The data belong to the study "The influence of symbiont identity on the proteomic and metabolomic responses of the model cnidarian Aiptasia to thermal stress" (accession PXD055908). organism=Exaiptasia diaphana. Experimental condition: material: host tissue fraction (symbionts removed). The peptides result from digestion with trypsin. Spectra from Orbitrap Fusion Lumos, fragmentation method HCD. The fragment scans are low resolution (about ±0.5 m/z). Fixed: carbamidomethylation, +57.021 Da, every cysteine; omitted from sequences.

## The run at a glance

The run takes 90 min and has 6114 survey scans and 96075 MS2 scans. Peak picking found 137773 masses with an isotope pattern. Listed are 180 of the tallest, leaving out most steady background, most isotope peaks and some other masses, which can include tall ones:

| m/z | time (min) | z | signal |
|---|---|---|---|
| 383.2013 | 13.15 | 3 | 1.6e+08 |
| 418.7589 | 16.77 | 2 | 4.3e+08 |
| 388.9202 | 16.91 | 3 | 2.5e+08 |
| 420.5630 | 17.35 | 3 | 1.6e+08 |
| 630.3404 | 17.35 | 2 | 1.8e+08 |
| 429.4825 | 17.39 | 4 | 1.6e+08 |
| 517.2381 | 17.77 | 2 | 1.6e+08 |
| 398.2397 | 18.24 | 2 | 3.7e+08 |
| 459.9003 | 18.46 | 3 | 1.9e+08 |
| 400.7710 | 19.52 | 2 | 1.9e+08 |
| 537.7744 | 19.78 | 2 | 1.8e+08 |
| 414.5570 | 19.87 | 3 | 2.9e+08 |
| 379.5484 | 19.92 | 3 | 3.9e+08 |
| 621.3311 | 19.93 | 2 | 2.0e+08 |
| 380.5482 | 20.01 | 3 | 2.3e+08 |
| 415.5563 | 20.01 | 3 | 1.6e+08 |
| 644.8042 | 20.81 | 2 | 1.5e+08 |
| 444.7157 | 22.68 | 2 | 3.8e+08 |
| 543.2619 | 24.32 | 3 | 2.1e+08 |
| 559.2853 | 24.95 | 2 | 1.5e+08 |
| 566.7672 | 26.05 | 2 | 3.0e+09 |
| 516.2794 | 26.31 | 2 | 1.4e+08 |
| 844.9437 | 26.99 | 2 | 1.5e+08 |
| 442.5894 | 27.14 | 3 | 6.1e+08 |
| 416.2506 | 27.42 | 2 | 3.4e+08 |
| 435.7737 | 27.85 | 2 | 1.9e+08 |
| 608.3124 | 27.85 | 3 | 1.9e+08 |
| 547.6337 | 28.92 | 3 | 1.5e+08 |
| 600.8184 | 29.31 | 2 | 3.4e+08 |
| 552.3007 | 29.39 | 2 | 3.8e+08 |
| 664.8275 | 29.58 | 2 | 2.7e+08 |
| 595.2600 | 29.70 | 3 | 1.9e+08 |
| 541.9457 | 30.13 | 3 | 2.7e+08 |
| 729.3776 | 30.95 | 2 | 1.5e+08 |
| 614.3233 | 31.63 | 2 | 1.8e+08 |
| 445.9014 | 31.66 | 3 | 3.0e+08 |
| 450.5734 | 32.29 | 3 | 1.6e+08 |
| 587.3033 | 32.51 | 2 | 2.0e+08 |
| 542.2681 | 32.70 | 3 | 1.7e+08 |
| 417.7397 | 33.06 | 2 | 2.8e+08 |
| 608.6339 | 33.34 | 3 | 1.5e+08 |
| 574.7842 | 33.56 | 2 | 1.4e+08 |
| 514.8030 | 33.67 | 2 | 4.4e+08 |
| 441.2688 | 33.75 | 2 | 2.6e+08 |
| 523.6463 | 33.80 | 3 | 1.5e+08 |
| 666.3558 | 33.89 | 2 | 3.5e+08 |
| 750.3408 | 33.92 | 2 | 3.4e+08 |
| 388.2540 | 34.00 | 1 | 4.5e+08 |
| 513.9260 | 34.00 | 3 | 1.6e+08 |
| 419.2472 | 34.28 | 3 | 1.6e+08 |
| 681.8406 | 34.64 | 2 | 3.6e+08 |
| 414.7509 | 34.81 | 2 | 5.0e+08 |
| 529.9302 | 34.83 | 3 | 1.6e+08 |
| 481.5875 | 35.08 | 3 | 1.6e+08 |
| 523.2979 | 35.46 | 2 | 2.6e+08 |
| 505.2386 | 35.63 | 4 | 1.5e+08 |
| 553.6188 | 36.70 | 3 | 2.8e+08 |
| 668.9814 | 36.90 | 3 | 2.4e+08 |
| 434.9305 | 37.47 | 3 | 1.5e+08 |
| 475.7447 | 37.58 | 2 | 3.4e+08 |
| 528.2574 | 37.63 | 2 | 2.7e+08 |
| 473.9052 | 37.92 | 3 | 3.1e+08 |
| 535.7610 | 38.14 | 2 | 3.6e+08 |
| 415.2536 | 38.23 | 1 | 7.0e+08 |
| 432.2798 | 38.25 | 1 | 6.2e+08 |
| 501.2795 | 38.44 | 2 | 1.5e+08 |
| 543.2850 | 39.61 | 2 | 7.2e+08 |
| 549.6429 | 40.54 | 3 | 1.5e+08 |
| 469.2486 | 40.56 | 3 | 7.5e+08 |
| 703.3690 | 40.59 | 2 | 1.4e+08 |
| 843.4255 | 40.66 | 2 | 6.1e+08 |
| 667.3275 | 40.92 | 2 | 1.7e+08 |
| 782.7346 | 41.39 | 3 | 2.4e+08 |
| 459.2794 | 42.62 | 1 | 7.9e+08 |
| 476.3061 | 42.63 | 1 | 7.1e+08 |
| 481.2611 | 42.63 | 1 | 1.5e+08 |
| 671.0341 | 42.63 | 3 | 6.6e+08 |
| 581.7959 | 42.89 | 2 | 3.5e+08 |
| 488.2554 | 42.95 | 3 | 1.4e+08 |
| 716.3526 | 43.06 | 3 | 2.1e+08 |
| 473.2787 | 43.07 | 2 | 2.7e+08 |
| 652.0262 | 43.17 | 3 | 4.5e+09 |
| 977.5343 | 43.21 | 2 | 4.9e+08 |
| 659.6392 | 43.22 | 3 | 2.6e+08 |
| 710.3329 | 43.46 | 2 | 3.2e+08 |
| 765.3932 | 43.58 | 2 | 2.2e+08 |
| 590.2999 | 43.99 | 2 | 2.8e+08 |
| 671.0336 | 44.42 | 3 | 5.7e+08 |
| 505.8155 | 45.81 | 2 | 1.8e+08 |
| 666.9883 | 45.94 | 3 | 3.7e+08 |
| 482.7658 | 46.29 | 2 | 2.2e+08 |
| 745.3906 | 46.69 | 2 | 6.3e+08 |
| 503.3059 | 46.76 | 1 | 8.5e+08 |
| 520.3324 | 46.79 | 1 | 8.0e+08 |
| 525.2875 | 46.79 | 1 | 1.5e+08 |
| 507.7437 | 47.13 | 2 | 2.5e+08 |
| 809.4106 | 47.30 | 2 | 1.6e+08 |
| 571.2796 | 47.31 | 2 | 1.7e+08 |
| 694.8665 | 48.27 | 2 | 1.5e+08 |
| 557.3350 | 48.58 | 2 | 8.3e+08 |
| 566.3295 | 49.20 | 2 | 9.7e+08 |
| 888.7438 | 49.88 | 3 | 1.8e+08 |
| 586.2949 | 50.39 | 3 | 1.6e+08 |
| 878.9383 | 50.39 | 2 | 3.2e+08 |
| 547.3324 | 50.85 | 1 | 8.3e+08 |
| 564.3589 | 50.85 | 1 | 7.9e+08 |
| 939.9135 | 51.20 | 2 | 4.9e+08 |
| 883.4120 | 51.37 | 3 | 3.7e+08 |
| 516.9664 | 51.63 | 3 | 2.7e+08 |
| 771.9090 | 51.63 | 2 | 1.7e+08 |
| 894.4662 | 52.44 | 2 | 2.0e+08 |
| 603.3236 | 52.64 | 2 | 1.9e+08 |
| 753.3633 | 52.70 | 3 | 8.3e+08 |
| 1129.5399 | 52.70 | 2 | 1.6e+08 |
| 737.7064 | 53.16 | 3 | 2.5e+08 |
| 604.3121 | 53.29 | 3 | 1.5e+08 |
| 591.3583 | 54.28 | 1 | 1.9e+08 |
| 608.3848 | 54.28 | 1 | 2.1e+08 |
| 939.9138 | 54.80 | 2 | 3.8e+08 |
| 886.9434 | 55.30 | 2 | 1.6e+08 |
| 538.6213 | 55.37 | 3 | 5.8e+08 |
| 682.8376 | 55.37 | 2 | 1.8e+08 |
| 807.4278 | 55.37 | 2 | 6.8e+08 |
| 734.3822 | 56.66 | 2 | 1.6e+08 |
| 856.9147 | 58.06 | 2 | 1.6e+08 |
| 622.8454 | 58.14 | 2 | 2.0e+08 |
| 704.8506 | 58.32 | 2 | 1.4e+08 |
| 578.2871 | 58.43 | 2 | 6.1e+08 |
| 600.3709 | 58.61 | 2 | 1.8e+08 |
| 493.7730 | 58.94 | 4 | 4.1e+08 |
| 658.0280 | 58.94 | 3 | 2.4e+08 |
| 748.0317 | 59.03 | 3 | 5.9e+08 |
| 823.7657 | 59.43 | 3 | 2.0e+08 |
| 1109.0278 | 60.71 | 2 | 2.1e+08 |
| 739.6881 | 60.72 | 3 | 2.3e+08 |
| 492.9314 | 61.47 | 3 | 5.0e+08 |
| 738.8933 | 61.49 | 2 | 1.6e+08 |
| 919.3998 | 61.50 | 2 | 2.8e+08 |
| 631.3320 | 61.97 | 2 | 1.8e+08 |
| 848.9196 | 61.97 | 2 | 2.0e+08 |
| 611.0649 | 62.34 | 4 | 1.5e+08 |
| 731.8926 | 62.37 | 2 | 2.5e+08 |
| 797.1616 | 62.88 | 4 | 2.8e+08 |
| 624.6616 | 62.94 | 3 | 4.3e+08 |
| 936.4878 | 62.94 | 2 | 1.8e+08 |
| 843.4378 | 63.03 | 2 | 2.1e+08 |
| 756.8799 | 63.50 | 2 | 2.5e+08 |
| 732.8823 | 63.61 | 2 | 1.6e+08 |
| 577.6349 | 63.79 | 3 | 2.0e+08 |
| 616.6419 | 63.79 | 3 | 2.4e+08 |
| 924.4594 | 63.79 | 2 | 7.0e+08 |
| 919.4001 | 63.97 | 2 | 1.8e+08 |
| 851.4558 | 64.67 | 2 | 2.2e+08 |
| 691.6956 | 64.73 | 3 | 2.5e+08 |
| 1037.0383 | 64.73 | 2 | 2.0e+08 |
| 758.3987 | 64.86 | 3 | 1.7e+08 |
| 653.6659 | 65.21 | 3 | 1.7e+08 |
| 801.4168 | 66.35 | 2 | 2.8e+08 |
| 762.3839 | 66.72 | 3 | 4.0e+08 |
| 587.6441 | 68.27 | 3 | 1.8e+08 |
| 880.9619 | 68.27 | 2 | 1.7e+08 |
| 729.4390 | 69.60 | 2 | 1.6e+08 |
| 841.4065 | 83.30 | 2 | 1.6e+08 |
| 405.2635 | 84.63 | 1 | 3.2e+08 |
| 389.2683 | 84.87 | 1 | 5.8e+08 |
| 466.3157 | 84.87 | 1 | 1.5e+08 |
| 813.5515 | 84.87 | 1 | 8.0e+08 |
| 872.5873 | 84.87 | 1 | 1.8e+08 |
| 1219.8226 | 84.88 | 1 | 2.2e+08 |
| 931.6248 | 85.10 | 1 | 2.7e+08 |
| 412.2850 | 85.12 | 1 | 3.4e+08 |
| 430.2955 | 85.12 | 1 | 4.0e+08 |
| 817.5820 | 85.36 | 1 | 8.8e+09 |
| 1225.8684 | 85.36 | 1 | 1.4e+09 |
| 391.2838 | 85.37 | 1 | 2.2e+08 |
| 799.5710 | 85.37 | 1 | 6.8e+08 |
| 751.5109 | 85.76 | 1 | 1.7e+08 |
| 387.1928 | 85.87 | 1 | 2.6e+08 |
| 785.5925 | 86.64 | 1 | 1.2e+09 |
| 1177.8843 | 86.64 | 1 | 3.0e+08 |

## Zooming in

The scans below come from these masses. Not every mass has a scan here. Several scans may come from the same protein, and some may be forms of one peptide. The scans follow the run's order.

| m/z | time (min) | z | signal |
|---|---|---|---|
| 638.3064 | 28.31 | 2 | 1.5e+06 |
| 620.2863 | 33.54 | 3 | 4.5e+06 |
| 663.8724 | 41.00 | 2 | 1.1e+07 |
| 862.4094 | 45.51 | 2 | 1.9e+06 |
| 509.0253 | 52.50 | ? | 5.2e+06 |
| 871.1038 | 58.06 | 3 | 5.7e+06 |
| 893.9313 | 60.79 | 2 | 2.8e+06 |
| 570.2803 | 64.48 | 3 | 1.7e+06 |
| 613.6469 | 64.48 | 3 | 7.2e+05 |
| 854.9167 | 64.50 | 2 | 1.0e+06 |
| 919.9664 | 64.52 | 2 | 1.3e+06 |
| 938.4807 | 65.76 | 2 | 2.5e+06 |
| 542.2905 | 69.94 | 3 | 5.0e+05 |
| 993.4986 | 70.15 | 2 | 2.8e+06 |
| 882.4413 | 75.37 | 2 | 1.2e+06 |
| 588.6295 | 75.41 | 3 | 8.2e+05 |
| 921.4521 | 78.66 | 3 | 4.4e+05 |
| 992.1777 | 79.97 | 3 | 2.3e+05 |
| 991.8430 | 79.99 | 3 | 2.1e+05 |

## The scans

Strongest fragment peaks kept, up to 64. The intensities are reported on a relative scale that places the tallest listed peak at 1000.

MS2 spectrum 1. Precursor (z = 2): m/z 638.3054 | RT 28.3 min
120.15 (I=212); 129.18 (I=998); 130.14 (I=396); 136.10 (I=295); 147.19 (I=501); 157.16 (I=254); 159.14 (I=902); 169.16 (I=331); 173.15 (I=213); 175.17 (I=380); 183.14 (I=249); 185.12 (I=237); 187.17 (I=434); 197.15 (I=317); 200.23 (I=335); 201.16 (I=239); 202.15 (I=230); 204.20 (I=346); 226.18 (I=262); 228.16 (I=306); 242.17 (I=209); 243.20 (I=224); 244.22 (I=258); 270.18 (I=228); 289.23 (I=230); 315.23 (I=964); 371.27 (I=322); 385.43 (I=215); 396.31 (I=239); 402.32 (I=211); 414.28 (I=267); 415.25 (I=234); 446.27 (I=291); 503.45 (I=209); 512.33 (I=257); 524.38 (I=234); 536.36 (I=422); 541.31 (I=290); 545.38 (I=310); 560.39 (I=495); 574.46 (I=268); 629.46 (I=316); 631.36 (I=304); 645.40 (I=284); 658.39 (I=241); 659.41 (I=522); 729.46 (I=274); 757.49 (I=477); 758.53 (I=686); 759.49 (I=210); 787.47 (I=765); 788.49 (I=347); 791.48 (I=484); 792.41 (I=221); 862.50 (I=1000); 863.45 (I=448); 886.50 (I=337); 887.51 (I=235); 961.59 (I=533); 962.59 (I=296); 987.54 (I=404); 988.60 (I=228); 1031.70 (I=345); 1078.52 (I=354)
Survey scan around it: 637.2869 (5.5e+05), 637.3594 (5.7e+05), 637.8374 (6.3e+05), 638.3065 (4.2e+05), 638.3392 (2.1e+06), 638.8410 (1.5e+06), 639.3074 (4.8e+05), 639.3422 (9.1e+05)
Marked peaks: 147.19 = y1, 204.20 = y2, 446.27 = y4, 545.38 = y5, 658.39 = y6, 729.46 = y7, 129.18 = y1-H2O, 185.12 = b2-NH3, 289.23 = a3, 629.46 = prec-H2O²⁺
Peptide candidates:
* SNDDDAIVIEGK (prob. 0.99)
Protein: Dystonin-like (A0A913WYD5)

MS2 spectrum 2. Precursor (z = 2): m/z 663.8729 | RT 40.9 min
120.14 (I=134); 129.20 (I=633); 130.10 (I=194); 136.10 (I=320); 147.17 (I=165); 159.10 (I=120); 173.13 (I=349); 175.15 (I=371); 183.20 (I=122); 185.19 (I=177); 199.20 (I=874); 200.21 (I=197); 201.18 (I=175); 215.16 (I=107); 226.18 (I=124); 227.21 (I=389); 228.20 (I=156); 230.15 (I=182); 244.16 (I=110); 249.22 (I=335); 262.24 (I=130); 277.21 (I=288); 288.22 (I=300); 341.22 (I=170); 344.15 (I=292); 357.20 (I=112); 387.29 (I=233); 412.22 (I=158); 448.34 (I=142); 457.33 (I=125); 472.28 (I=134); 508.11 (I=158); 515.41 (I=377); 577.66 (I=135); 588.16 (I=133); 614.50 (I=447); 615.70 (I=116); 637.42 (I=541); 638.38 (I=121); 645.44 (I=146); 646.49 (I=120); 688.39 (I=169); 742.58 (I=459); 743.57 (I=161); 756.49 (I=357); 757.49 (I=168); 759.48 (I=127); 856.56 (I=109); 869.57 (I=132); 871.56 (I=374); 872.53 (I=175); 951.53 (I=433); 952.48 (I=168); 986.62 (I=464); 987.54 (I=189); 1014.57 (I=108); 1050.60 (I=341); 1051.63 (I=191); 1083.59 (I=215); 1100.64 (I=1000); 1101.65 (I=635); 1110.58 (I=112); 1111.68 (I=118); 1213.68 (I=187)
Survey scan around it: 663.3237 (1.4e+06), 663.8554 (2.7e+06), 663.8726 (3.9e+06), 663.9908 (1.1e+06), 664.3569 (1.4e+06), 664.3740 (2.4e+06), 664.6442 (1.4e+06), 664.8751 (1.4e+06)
Marked peaks: 175.15 = y1, 288.22 = y2, 387.29 = y3, 515.41 = y4, 614.50 = y5, 742.58 = y6, 871.56 = y7, 986.62 = y8, 1100.64 = y9, 1213.68 = y10, 227.21 = b2, 341.22 = b3, 1083.59 = y9-NH3, 199.20 = a2, 743.57 = y6+i, 872.53 = y7+i, 987.54 = y8+i, 1101.65 = y9+i
Peptide candidates:
* LLNDEQVQVLR (prob. 0.99)
Protein: Uncharacterized protein (A0A913X9U8)

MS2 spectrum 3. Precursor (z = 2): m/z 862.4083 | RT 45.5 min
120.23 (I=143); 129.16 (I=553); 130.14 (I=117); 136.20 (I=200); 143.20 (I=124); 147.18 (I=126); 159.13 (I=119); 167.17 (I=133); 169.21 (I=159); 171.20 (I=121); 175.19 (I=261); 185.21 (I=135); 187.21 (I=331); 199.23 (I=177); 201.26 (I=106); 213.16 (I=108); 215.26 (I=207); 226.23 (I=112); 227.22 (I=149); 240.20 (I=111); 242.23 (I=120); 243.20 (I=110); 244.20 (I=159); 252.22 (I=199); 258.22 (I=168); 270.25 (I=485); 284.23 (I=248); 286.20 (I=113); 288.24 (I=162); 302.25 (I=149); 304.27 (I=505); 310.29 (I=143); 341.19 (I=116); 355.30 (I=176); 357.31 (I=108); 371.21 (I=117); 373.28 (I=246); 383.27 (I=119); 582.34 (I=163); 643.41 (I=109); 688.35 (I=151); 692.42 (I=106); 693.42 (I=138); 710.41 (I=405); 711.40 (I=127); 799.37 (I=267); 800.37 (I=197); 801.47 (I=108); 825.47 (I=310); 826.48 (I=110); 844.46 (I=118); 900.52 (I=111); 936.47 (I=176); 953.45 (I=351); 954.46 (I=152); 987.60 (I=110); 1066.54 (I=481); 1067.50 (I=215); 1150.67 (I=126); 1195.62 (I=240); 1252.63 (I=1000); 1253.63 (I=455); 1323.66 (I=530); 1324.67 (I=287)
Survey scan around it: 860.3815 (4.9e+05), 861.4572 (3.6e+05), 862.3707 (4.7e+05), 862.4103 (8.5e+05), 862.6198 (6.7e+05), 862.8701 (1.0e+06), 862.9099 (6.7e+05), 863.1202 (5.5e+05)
Marked peaks: 175.19 = y1, 304.27 = y2, 582.34 = y4, 710.41 = y5, 825.47 = y6, 953.45 = y7, 1066.54 = y8, 1195.62 = y9, 1252.63 = y10, 1323.66 = y11, 187.21 = b2, 288.24 = b3, 286.20 = y2-H2O, 692.42 = y5-H2O, 693.42 = y5-NH3, 936.47 = y7-NH3, 169.21 = b2-H2O, 270.25 = b3-H2O, 383.27 = b4-H2O, 159.13 = a2, 373.28 = a4, 136.20 = immonium Y, 711.40 = y5+i, 826.48 = y6+i, 954.46 = y7+i, 1067.50 = y8+i, 1253.63 = y10+i, 1324.67 = y11+i
Peptide candidates:
* VSTLAGELQDQYDER (prob. 0.99)
Protein: Dystonin-like (A0A913WYD5)

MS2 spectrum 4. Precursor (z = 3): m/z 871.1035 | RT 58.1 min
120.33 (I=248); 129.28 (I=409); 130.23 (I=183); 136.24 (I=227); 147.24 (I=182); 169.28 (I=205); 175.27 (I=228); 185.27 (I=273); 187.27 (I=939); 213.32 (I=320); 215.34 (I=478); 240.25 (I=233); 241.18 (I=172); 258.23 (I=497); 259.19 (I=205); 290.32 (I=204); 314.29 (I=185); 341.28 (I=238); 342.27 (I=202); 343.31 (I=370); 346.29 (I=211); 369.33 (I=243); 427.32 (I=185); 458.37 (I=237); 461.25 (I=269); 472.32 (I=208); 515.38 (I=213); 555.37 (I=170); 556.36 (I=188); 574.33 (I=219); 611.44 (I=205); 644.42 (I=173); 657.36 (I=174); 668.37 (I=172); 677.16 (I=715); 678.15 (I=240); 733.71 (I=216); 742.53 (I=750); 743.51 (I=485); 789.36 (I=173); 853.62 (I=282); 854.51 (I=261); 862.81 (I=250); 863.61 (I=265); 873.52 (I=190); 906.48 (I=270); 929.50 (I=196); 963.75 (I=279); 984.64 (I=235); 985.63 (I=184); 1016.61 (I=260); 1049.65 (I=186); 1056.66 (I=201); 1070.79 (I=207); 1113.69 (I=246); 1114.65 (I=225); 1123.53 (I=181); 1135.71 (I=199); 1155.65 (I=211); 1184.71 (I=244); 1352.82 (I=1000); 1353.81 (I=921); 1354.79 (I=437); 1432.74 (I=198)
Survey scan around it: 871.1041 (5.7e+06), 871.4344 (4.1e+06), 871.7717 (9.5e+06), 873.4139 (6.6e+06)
Marked peaks: 147.24 = y1, 742.53 = y6, 984.64 = y8, 1113.69 = y9, 1184.71 = y10, 1352.82 = y12, 677.16 = y12²⁺, 733.71 = y13²⁺, 862.81 = y15²⁺, 906.48 = y16²⁺, 963.75 = y17²⁺, 1070.79 = y19²⁺, 215.34 = b2, 343.31 = b3, 472.32 = b4, 258.23 = y2-NH3, 515.38 = y4-NH3, 555.37 = b5-H2O, 556.36 = b5-NH3, 668.37 = b6-H2O, 187.27 = a2, 853.62 = y15-H2O²⁺ or y7-H2O, 985.63 = y8+i, 1353.81 = y12+i
Peptide candidates:
* DVQETLDSEELPAAEIEPLKEQK (prob. 0.99)
Protein: Dystonin-like (A0A913WYD5)

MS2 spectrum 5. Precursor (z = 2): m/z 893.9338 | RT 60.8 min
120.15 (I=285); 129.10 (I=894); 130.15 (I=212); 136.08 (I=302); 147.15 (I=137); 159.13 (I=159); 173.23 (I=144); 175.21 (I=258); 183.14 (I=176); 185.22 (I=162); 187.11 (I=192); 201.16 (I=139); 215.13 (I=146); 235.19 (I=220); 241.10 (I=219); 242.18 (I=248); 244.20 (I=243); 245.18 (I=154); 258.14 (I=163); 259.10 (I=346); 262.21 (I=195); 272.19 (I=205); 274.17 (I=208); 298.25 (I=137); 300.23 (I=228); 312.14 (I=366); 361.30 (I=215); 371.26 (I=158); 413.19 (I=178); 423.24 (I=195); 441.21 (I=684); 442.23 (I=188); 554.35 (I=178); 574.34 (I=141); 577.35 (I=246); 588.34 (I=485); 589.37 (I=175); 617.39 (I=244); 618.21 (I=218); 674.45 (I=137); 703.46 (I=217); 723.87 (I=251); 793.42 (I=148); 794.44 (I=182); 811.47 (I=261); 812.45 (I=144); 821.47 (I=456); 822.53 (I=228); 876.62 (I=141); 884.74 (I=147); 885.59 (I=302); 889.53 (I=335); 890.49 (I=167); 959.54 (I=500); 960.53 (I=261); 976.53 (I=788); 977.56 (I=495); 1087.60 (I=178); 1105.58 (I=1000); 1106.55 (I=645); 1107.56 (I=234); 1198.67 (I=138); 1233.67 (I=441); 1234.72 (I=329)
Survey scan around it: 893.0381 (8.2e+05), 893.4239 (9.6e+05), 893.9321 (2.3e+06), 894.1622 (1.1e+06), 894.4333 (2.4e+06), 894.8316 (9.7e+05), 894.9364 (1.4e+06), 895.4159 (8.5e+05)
Marked peaks: 175.21 = y1, 262.21 = y2, 361.30 = y3, 588.34 = y5, 703.46 = y6, 889.53 = y7, 976.53 = y8, 1105.58 = y9, 1233.67 = y10, 617.39 = y10²⁺, 183.14 = b2, 312.14 = b3, 441.21 = b4, 554.35 = b5, 811.47 = b7, 244.20 = y2-H2O, 959.54 = y8-NH3, 1087.60 = y9-H2O, 423.24 = b4-H2O, 793.42 = b7-H2O, 794.44 = b7-NH3, 413.19 = a4, 159.13 = immonium W, 442.23 = b4+i, 589.37 = y5+i, 812.45 = b7+i, 890.49 = y7+i, 960.53 = y8-NH3+i, 977.56 = y8+i, 1106.55 = y9+i, 1234.72 = y10+i
Peptide candidates:
* (-17.03)-QAEELKESWDQVVSR (prob. 0.99)
Protein: Dystonin-like (A0A913WYD5)

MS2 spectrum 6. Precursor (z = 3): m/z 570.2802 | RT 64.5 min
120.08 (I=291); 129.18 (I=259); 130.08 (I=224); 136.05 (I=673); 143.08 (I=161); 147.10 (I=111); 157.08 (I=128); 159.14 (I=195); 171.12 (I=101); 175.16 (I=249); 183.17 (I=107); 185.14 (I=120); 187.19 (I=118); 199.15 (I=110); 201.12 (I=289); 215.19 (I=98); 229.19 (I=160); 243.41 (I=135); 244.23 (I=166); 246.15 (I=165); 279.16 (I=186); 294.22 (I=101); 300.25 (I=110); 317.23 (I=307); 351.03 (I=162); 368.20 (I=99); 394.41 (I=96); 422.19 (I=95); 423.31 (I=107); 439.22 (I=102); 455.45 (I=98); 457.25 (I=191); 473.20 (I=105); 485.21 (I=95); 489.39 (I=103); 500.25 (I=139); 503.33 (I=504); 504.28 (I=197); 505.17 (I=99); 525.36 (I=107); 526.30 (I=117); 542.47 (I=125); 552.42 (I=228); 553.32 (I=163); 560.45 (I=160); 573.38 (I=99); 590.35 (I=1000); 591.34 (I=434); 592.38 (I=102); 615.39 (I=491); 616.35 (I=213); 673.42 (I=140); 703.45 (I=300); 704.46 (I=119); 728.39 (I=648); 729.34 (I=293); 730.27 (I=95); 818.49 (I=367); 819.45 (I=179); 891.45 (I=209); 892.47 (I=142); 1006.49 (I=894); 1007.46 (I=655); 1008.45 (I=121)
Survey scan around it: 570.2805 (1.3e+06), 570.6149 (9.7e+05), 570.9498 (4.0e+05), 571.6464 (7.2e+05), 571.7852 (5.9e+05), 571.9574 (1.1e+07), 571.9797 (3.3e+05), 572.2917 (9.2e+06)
Marked peaks: 175.16 = y1, 246.15 = y2, 317.23 = y3, 503.33 = y4, 590.35 = y5, 703.45 = y6, 818.49 = y7, 229.19 = b2, 500.25 = b4, 615.39 = b5, 728.39 = b6, 891.45 = b7, 1006.49 = b8, 560.45 = b9²⁺, 300.25 = y3-NH3, 368.20 = b3-NH3, 201.12 = a2, 136.05 = immonium Y, 159.14 = immonium W, 504.28 = y4+i, 591.34 = y5+i, 616.35 = b5+i, 704.46 = y6+i, 729.34 = b6+i, 819.45 = y7+i, 892.47 = b7+i, 1007.46 = b8+i
Peptide candidates:
* DLRDDIYDISWAAR (prob. 0.99)
Protein: Uncharacterized protein (A0A913X9U8)

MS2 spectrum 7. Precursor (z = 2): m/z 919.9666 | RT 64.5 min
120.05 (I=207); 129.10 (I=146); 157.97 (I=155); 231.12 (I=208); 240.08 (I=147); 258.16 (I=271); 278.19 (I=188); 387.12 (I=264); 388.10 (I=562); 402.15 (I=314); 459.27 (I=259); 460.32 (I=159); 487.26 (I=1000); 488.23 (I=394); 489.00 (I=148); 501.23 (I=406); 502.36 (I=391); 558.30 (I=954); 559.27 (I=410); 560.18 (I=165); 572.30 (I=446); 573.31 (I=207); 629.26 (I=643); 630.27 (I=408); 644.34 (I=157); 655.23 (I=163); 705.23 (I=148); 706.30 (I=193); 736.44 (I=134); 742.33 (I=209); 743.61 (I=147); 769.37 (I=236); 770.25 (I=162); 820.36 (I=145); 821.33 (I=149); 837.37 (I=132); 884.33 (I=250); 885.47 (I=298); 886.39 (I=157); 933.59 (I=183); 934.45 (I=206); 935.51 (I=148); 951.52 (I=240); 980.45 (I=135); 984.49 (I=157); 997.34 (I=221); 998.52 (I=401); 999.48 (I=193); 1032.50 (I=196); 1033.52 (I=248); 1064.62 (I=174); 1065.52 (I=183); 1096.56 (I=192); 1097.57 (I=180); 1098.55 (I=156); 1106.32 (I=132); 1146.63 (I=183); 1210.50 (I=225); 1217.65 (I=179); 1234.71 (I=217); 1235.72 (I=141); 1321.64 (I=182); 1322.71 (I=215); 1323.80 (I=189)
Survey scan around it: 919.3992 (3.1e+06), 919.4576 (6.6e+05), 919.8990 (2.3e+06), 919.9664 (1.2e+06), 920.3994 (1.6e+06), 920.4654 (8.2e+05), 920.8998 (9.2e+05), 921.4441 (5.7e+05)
Marked peaks: 736.44 = y6, 837.37 = y7, 951.52 = y8, 1064.62 = y9, 1234.71 = y11, 1321.64 = y12, 258.16 = b2, 820.36 = y7-NH3, 933.59 = y8-H2O, 934.45 = y8-NH3, 1217.65 = y11-NH3, 240.08 = b2-H2O, 387.12 = b3-H2O, 501.23 = b4-NH3, 644.34 = b6-H2O, 984.49 = b9-H2O, 388.10 = b3-NH3 or y3-NH3, 120.05 = immonium F, 935.51 = y8-NH3+i, 1235.72 = y11+i
Peptide candidates:
* EQFISGILNTSFPTER (prob. 0.99)
Protein: Dystonin-like (A0A913WYD5)

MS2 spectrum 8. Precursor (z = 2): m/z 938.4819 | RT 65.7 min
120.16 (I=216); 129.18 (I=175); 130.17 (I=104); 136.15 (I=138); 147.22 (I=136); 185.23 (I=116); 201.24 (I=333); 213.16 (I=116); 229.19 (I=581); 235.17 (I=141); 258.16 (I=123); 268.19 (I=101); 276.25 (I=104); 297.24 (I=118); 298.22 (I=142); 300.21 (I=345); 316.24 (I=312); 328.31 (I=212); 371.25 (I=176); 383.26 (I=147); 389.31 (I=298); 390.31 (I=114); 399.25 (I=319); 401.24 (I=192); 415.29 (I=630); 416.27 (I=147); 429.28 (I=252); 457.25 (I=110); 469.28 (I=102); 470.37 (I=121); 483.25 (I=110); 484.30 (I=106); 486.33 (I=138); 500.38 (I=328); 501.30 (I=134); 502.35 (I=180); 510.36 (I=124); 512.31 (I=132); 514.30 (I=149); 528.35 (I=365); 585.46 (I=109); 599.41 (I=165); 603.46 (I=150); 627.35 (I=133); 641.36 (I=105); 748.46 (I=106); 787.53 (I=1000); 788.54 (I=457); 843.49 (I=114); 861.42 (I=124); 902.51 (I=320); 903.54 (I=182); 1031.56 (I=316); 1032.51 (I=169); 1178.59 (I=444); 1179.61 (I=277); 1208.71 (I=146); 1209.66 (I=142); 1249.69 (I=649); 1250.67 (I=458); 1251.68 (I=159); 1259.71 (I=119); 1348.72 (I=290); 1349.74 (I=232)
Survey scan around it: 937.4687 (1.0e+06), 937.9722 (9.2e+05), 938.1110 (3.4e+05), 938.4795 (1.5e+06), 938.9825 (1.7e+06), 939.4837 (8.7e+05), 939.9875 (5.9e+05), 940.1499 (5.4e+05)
Marked peaks: 147.22 = y1, 276.25 = y2, 389.31 = y3, 502.35 = y4, 603.46 = y5, 787.53 = y7, 902.51 = y8, 1031.56 = y9, 1178.59 = y10, 1249.69 = y11, 1348.72 = y12, 229.19 = b2, 300.21 = b3, 415.29 = b4, 528.35 = b5, 627.35 = b6, 129.18 = y1-H2O, 258.16 = y2-H2O, 371.25 = y3-H2O, 585.46 = y5-H2O, 510.36 = b5-H2O, 201.24 = a2, 599.41 = a6, 120.16 = immonium F, 416.27 = b4+i, 788.54 = y7+i, 903.54 = y8+i, 1032.51 = y9+i, 1179.61 = y10+i, 1250.67 = y11+i, 1349.74 = y12+i
Peptide candidates:
* VEADIVAFEDPSTILEK (prob. 0.99)
Protein: Dystonin-like (A0A913WYD5)

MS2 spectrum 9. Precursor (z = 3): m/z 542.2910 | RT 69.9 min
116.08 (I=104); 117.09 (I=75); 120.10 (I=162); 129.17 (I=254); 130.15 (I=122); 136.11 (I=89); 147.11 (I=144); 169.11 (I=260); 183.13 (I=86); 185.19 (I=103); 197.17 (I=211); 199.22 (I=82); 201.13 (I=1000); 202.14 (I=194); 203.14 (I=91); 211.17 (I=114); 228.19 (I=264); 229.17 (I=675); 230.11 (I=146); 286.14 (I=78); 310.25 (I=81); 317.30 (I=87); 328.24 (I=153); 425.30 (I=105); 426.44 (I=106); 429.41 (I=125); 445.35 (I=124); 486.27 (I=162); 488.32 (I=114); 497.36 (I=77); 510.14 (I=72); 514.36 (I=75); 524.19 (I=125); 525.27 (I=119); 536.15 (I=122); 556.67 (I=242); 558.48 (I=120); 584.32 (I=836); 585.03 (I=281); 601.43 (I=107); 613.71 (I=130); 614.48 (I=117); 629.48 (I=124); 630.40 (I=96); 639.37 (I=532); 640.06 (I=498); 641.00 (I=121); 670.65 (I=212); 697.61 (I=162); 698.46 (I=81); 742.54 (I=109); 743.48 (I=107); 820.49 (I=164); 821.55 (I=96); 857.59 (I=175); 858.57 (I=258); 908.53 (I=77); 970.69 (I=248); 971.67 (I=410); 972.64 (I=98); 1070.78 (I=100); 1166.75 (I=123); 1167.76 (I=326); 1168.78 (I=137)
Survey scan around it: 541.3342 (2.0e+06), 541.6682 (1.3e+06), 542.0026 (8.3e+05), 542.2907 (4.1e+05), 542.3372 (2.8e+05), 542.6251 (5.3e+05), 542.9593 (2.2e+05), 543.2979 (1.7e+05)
Marked peaks: 147.11 = y1, 445.35 = y4, 558.48 = y5, 820.49 = y7, 556.67 = y9²⁺, 613.71 = y10²⁺, 670.65 = y11²⁺, 286.14 = b3, 514.36 = b5, 129.17 = y1-H2O, 497.36 = b5-NH3, 486.27 = a5, 120.10 = immonium F, 136.11 = immonium Y, 821.55 = y7+i
Peptide candidates:
* DGLIDYKDFINALK (prob. 0.95)
Protein: Dystonin-like (A0A913WYD5)

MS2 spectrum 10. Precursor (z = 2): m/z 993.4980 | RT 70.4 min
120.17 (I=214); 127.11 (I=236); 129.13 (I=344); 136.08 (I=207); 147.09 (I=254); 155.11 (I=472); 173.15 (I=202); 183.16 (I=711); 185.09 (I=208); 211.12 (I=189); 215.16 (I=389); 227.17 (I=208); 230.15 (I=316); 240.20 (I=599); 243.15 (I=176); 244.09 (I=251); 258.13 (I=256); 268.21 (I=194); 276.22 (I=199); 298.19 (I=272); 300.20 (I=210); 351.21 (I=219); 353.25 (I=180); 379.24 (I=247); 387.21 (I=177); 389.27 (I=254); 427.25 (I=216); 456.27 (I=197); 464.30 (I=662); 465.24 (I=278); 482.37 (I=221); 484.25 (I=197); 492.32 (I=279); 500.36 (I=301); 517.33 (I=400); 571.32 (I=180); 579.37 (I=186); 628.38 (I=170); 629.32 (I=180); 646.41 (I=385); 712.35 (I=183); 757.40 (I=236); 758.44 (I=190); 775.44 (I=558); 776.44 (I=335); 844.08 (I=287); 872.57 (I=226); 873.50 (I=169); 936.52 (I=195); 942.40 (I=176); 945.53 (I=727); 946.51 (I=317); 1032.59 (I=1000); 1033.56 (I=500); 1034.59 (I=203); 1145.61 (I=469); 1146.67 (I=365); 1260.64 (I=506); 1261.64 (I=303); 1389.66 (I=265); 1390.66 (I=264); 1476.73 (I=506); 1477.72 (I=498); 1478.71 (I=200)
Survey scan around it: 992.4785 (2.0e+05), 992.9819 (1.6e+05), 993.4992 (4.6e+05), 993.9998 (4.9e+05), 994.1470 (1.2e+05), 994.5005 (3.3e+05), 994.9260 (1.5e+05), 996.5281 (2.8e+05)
Marked peaks: 147.09 = y1, 276.22 = y2, 389.27 = y3, 517.33 = y4, 646.41 = y5, 775.44 = y6, 945.53 = y8, 1032.59 = y9, 1145.61 = y10, 1260.64 = y11, 1389.66 = y12, 1476.73 = y13, 844.08 = y15²⁺, 872.57 = y16²⁺, 243.15 = b2, 300.20 = b3, 129.13 = y1-H2O, 258.13 = y2-H2O, 500.36 = y4-NH3, 628.38 = y5-H2O, 629.32 = y5-NH3, 757.40 = y6-H2O, 379.24 = b4-H2O, 492.32 = b5-H2O, 579.37 = b6-H2O, 936.52 = b9-H2O, 215.16 = a2, 482.37 = a5, 776.44 = y6+i, 946.51 = y8+i, 1033.56 = y9+i, 1146.67 = y10+i, 1261.64 = y11+i, 1390.66 = y12+i, 1477.72 = y13+i
Peptide candidates:
* ELGPISEDLSGIEEQLEK (prob. 0.99)
Protein: Dystonin-like (A0A913WYD5)

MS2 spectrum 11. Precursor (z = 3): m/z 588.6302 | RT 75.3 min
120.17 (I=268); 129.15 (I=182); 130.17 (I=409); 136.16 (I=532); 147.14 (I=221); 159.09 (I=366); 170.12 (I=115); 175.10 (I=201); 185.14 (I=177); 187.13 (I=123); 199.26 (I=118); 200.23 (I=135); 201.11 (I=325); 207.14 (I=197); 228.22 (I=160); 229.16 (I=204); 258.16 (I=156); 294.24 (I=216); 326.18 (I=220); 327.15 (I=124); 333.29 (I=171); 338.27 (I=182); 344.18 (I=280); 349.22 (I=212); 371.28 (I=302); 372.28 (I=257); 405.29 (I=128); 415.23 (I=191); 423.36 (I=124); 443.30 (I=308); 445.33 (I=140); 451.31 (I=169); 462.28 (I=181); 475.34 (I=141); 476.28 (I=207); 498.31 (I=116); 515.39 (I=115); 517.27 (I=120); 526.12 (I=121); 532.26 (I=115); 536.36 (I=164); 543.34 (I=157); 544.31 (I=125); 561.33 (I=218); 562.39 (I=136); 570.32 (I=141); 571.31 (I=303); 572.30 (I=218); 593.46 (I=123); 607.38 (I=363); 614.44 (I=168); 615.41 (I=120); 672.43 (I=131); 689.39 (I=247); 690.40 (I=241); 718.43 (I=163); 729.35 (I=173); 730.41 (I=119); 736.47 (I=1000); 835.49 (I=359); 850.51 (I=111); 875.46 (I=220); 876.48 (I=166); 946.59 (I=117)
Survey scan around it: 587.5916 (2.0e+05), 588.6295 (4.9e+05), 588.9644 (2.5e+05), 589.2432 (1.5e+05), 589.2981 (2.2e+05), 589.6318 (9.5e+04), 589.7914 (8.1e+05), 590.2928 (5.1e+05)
Marked peaks: 147.14 = y1, 333.29 = y2, 875.46 = y6, 946.59 = y7, 349.22 = b3, 462.28 = b4, 129.15 = y1-H2O, 415.23 = y3-NH3, 207.14 = a2, 445.33 = b8²⁺ or b4-NH3, 543.34 = b5-H2O or y4-H2O, 561.33 = y4 or b5, 593.46 = b10-H2O²⁺ or y9-H2O²⁺, 689.39 = y5 or b6, 136.16 = immonium Y, 159.09 = immonium W
Peptide candidates:
* AYNLVQEAWQEVWK (prob. 0.99)
Protein: Uncharacterized protein (A0A913X9U8)

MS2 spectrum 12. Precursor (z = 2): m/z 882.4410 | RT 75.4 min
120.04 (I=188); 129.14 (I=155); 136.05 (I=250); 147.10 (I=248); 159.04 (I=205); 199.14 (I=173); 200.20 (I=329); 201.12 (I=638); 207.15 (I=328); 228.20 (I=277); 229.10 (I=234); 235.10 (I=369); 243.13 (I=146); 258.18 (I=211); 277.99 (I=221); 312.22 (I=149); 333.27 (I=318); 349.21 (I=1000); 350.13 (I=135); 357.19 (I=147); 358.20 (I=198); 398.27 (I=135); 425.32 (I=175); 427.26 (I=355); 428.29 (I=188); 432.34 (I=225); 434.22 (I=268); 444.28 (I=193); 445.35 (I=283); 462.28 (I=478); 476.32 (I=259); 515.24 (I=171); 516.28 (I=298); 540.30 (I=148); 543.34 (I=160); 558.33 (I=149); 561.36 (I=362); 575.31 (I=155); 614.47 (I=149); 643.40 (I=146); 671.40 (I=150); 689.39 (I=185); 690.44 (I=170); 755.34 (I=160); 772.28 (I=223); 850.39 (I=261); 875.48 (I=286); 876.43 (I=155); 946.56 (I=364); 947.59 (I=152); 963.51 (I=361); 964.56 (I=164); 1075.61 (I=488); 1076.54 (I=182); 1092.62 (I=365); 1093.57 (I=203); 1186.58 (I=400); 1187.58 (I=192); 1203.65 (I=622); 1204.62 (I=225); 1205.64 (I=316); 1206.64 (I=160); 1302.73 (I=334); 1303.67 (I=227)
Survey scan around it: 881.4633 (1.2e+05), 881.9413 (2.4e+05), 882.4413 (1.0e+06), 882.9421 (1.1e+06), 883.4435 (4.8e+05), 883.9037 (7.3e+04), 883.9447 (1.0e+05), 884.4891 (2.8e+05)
The same neutral mass as scan 11, at another charge and at about the same time. Recurring here: scan 11's b3, b4, y1, y2, y6 and y7.
Marked peaks: 147.10 = y1, 333.27 = y2, 432.34 = y3, 875.48 = y6, 946.56 = y7, 1075.61 = y8, 1203.65 = y9, 1302.73 = y10, 235.10 = b2, 349.21 = b3, 462.28 = b4, 129.14 = y1-H2O, 444.28 = b4-H2O, 445.35 = b4-NH3, 207.15 = a2, 434.22 = a4, 543.34 = b5-H2O or y4-H2O, 561.36 = y4 or b5, 671.40 = b6-H2O or y5-H2O, 689.39 = y5 or b6, 1186.58 = b10-NH3 or y9-NH3, 136.05 = immonium Y, 159.04 = immonium W, 350.13 = b3+i, 876.43 = y6+i, 947.59 = y7+i, 1076.54 = y8+i, 1204.62 = y9+i, 1303.67 = y10+i
Peptide candidates:
* AYNLVQEAWQEVWK (prob. 0.99)
Protein: Uncharacterized protein (A0A913X9U8)

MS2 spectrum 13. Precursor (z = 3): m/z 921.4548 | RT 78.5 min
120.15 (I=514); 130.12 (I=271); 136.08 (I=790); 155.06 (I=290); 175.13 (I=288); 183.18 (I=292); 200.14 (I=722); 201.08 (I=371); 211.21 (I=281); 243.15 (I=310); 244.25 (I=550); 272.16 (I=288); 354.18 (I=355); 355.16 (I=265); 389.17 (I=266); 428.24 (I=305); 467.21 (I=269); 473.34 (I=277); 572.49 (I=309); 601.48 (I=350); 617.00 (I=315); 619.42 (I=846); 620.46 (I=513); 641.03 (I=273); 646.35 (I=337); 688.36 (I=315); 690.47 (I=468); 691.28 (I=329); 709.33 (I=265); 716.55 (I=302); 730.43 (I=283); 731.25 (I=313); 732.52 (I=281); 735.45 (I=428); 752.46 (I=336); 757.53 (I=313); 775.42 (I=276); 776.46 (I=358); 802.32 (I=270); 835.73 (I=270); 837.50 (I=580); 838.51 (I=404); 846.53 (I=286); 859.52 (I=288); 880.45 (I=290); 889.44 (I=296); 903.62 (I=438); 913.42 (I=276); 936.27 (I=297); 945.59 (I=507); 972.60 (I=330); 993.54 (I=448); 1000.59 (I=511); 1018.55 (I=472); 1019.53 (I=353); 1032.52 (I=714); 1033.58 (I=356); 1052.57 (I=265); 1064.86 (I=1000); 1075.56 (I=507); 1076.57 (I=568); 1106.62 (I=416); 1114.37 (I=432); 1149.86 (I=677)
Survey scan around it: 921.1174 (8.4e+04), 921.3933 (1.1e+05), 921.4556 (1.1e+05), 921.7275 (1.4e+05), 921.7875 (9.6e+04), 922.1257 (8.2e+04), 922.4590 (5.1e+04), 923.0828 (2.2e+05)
Marked peaks: 646.35 = y5, 775.42 = y6, 945.59 = y8, 473.34 = y8²⁺, 1032.52 = y9, 993.54 = y18²⁺, 776.46 = b6, 1018.55 = b8, 1075.56 = b9, 130.12 = y1-NH3, 1000.59 = b8-H2O, 389.17 = y3 or b6²⁺, 120.15 = immonium F, 1019.53 = b8+i, 1033.58 = y9+i
Peptide candidates:
* FEDDLRELGPISEDLSGIEEQLEK selected as M+1 (prob. 0.80)
* something else (prob. 0.20)
Protein: Dystonin-like (A0A913WYD5), if the peptide is right

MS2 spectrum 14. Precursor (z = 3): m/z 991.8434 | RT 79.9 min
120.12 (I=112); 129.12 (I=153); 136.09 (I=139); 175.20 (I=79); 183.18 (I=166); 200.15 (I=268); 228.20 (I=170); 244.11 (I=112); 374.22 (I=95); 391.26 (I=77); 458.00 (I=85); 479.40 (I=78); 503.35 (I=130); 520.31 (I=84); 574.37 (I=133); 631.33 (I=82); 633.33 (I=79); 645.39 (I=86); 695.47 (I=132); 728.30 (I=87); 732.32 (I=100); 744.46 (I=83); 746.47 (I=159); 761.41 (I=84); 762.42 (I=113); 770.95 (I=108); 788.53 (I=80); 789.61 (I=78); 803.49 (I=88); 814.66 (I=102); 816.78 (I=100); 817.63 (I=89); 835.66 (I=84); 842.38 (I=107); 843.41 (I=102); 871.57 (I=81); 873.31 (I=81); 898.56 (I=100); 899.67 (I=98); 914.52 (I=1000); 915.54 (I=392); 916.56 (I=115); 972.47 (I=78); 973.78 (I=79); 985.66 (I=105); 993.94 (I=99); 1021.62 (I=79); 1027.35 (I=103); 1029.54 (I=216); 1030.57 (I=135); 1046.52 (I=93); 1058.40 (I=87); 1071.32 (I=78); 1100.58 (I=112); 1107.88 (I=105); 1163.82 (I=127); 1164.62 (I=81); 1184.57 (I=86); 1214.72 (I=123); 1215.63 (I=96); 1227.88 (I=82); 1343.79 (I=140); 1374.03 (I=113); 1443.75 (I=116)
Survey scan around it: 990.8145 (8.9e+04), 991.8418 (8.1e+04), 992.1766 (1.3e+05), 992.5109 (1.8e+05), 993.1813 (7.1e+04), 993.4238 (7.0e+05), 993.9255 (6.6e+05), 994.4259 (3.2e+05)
Marked peaks: 175.20 = y1, 503.35 = y4, 574.37 = y5, 645.39 = y6, 746.47 = y7, 914.52 = y9, 458.00 = y9²⁺, 1029.54 = y10, 1100.58 = y11, 1214.72 = y12, 1343.79 = y13, 633.33 = y18³⁺, 1163.82 = y22²⁺, 1227.88 = y23²⁺, 1374.03 = y25²⁺, 228.20 = b2, 391.26 = b3, 520.31 = b4, 761.41 = b6, 631.33 = b5-NH3, 744.46 = b6-NH3, 972.47 = b8-NH3, 871.57 = b15-H2O²⁺, 1021.62 = b18-H2O²⁺, 200.15 = a2, 842.38 = y16²⁺ or b7-H2O, 136.09 = immonium Y, 915.54 = y9+i, 1215.63 = y12+i
Peptide candidates:
* QVYEQIVESVDKLVENADPATAASLQR (prob. 0.99)
Protein: Dystonin-like (A0A913WYD5)

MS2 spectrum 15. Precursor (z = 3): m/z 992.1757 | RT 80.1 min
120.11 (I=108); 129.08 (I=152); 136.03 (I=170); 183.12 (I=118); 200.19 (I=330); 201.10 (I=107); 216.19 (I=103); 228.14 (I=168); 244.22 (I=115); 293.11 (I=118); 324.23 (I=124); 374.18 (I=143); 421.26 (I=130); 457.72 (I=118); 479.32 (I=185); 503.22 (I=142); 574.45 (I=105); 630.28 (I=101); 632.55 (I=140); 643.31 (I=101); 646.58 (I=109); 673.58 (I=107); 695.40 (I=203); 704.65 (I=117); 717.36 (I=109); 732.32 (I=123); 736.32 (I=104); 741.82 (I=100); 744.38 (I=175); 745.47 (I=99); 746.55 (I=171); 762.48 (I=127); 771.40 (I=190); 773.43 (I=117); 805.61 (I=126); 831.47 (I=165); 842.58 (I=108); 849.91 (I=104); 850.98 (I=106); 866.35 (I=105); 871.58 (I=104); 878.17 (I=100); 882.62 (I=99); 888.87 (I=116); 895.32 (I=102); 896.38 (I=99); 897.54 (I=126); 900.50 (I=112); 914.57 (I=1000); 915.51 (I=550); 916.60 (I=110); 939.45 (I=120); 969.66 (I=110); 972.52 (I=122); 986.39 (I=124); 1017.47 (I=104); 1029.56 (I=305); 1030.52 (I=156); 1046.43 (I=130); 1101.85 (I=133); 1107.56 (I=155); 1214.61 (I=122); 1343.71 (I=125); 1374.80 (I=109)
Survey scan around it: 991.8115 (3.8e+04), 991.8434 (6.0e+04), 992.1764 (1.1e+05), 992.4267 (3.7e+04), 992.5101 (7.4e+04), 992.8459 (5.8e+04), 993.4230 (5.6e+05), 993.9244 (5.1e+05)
Marked peaks: 574.45 = y5, 746.55 = y7, 914.57 = y9, 1029.56 = y10, 1214.61 = y12, 1343.71 = y13, 842.58 = y16²⁺, 228.14 = b2, 897.54 = y9-NH3, 374.18 = b3-NH3, 630.28 = b5-H2O, 744.38 = b6-NH3, 972.52 = b8-NH3, 871.58 = b15-H2O²⁺, 200.19 = a2, 503.22 = b4-NH3 or y4, 136.03 = immonium Y, 745.47 = b6-NH3+i, 915.51 = y9+i
Peptide candidates:
* QVYEQIVESVDKLVENADPATAASLQR selected as M+1 (prob. 0.85)
* something else (prob. 0.15)
Protein: Dystonin-like (A0A913WYD5)

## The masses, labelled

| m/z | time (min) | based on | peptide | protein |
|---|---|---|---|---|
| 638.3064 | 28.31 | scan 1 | SNDDDAIVIEGK | Dystonin-like (A0A913WYD5) |
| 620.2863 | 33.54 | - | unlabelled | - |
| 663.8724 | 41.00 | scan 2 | LLNDEQVQVLR | Uncharacterized protein (A0A913X9U8) |
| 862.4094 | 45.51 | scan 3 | VSTLAGELQDQYDER | Dystonin-like (A0A913WYD5) |
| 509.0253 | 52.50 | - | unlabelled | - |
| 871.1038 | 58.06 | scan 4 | DVQETLDSEELPAAEIEPLKEQK | Dystonin-like (A0A913WYD5) |
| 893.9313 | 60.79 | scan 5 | (-17.03)-QAEELKESWDQVVSR | Dystonin-like (A0A913WYD5) |
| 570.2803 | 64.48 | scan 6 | DLRDDIYDISWAAR | Uncharacterized protein (A0A913X9U8) |
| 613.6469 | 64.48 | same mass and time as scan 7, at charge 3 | EQFISGILNTSFPTER | Dystonin-like (A0A913WYD5) |
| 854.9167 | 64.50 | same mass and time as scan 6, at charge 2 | DLRDDIYDISWAAR | Uncharacterized protein (A0A913X9U8) |
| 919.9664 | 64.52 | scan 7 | EQFISGILNTSFPTER | Dystonin-like (A0A913WYD5) |
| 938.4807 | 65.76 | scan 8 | VEADIVAFEDPSTILEK | Dystonin-like (A0A913WYD5) |
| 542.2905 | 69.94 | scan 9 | DGLIDYKDFINALK | Dystonin-like (A0A913WYD5) |
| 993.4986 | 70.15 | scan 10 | ELGPISEDLSGIEEQLEK | Dystonin-like (A0A913WYD5) |
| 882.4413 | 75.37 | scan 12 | AYNLVQEAWQEVWK | Uncharacterized protein (A0A913X9U8) |
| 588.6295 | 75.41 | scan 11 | AYNLVQEAWQEVWK | Uncharacterized protein (A0A913X9U8) |
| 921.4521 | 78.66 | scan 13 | FEDDLRELGPISEDLSGIEEQLEK selected as M+1 (uncertain) | Dystonin-like (A0A913WYD5), if the peptide is right |
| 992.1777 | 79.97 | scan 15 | QVYEQIVESVDKLVENADPATAASLQR selected as M+1 | Dystonin-like (A0A913WYD5) |
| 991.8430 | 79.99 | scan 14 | QVYEQIVESVDKLVENADPATAASLQR | Dystonin-like (A0A913WYD5) |

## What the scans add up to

- Scans 1, 3, 4, 5, 7, 8, 9, 10, 14 and 15: 9 peptides of Dystonin-like (A0A913WYD5). These scans cover residues 7839-7853, 7880-7902, 8247-8288, 8320-8336, 8481-8492, 8653-8670, 8955-8970 and 8983-8996 of its 9305 residues. Scan 13 may belong here too.
- Scans 2, 6, 11 and 12: 3 peptides of Uncharacterized protein (A0A913X9U8). These scans cover residues 109-122, 144-154 and 355-368 of its 627 residues.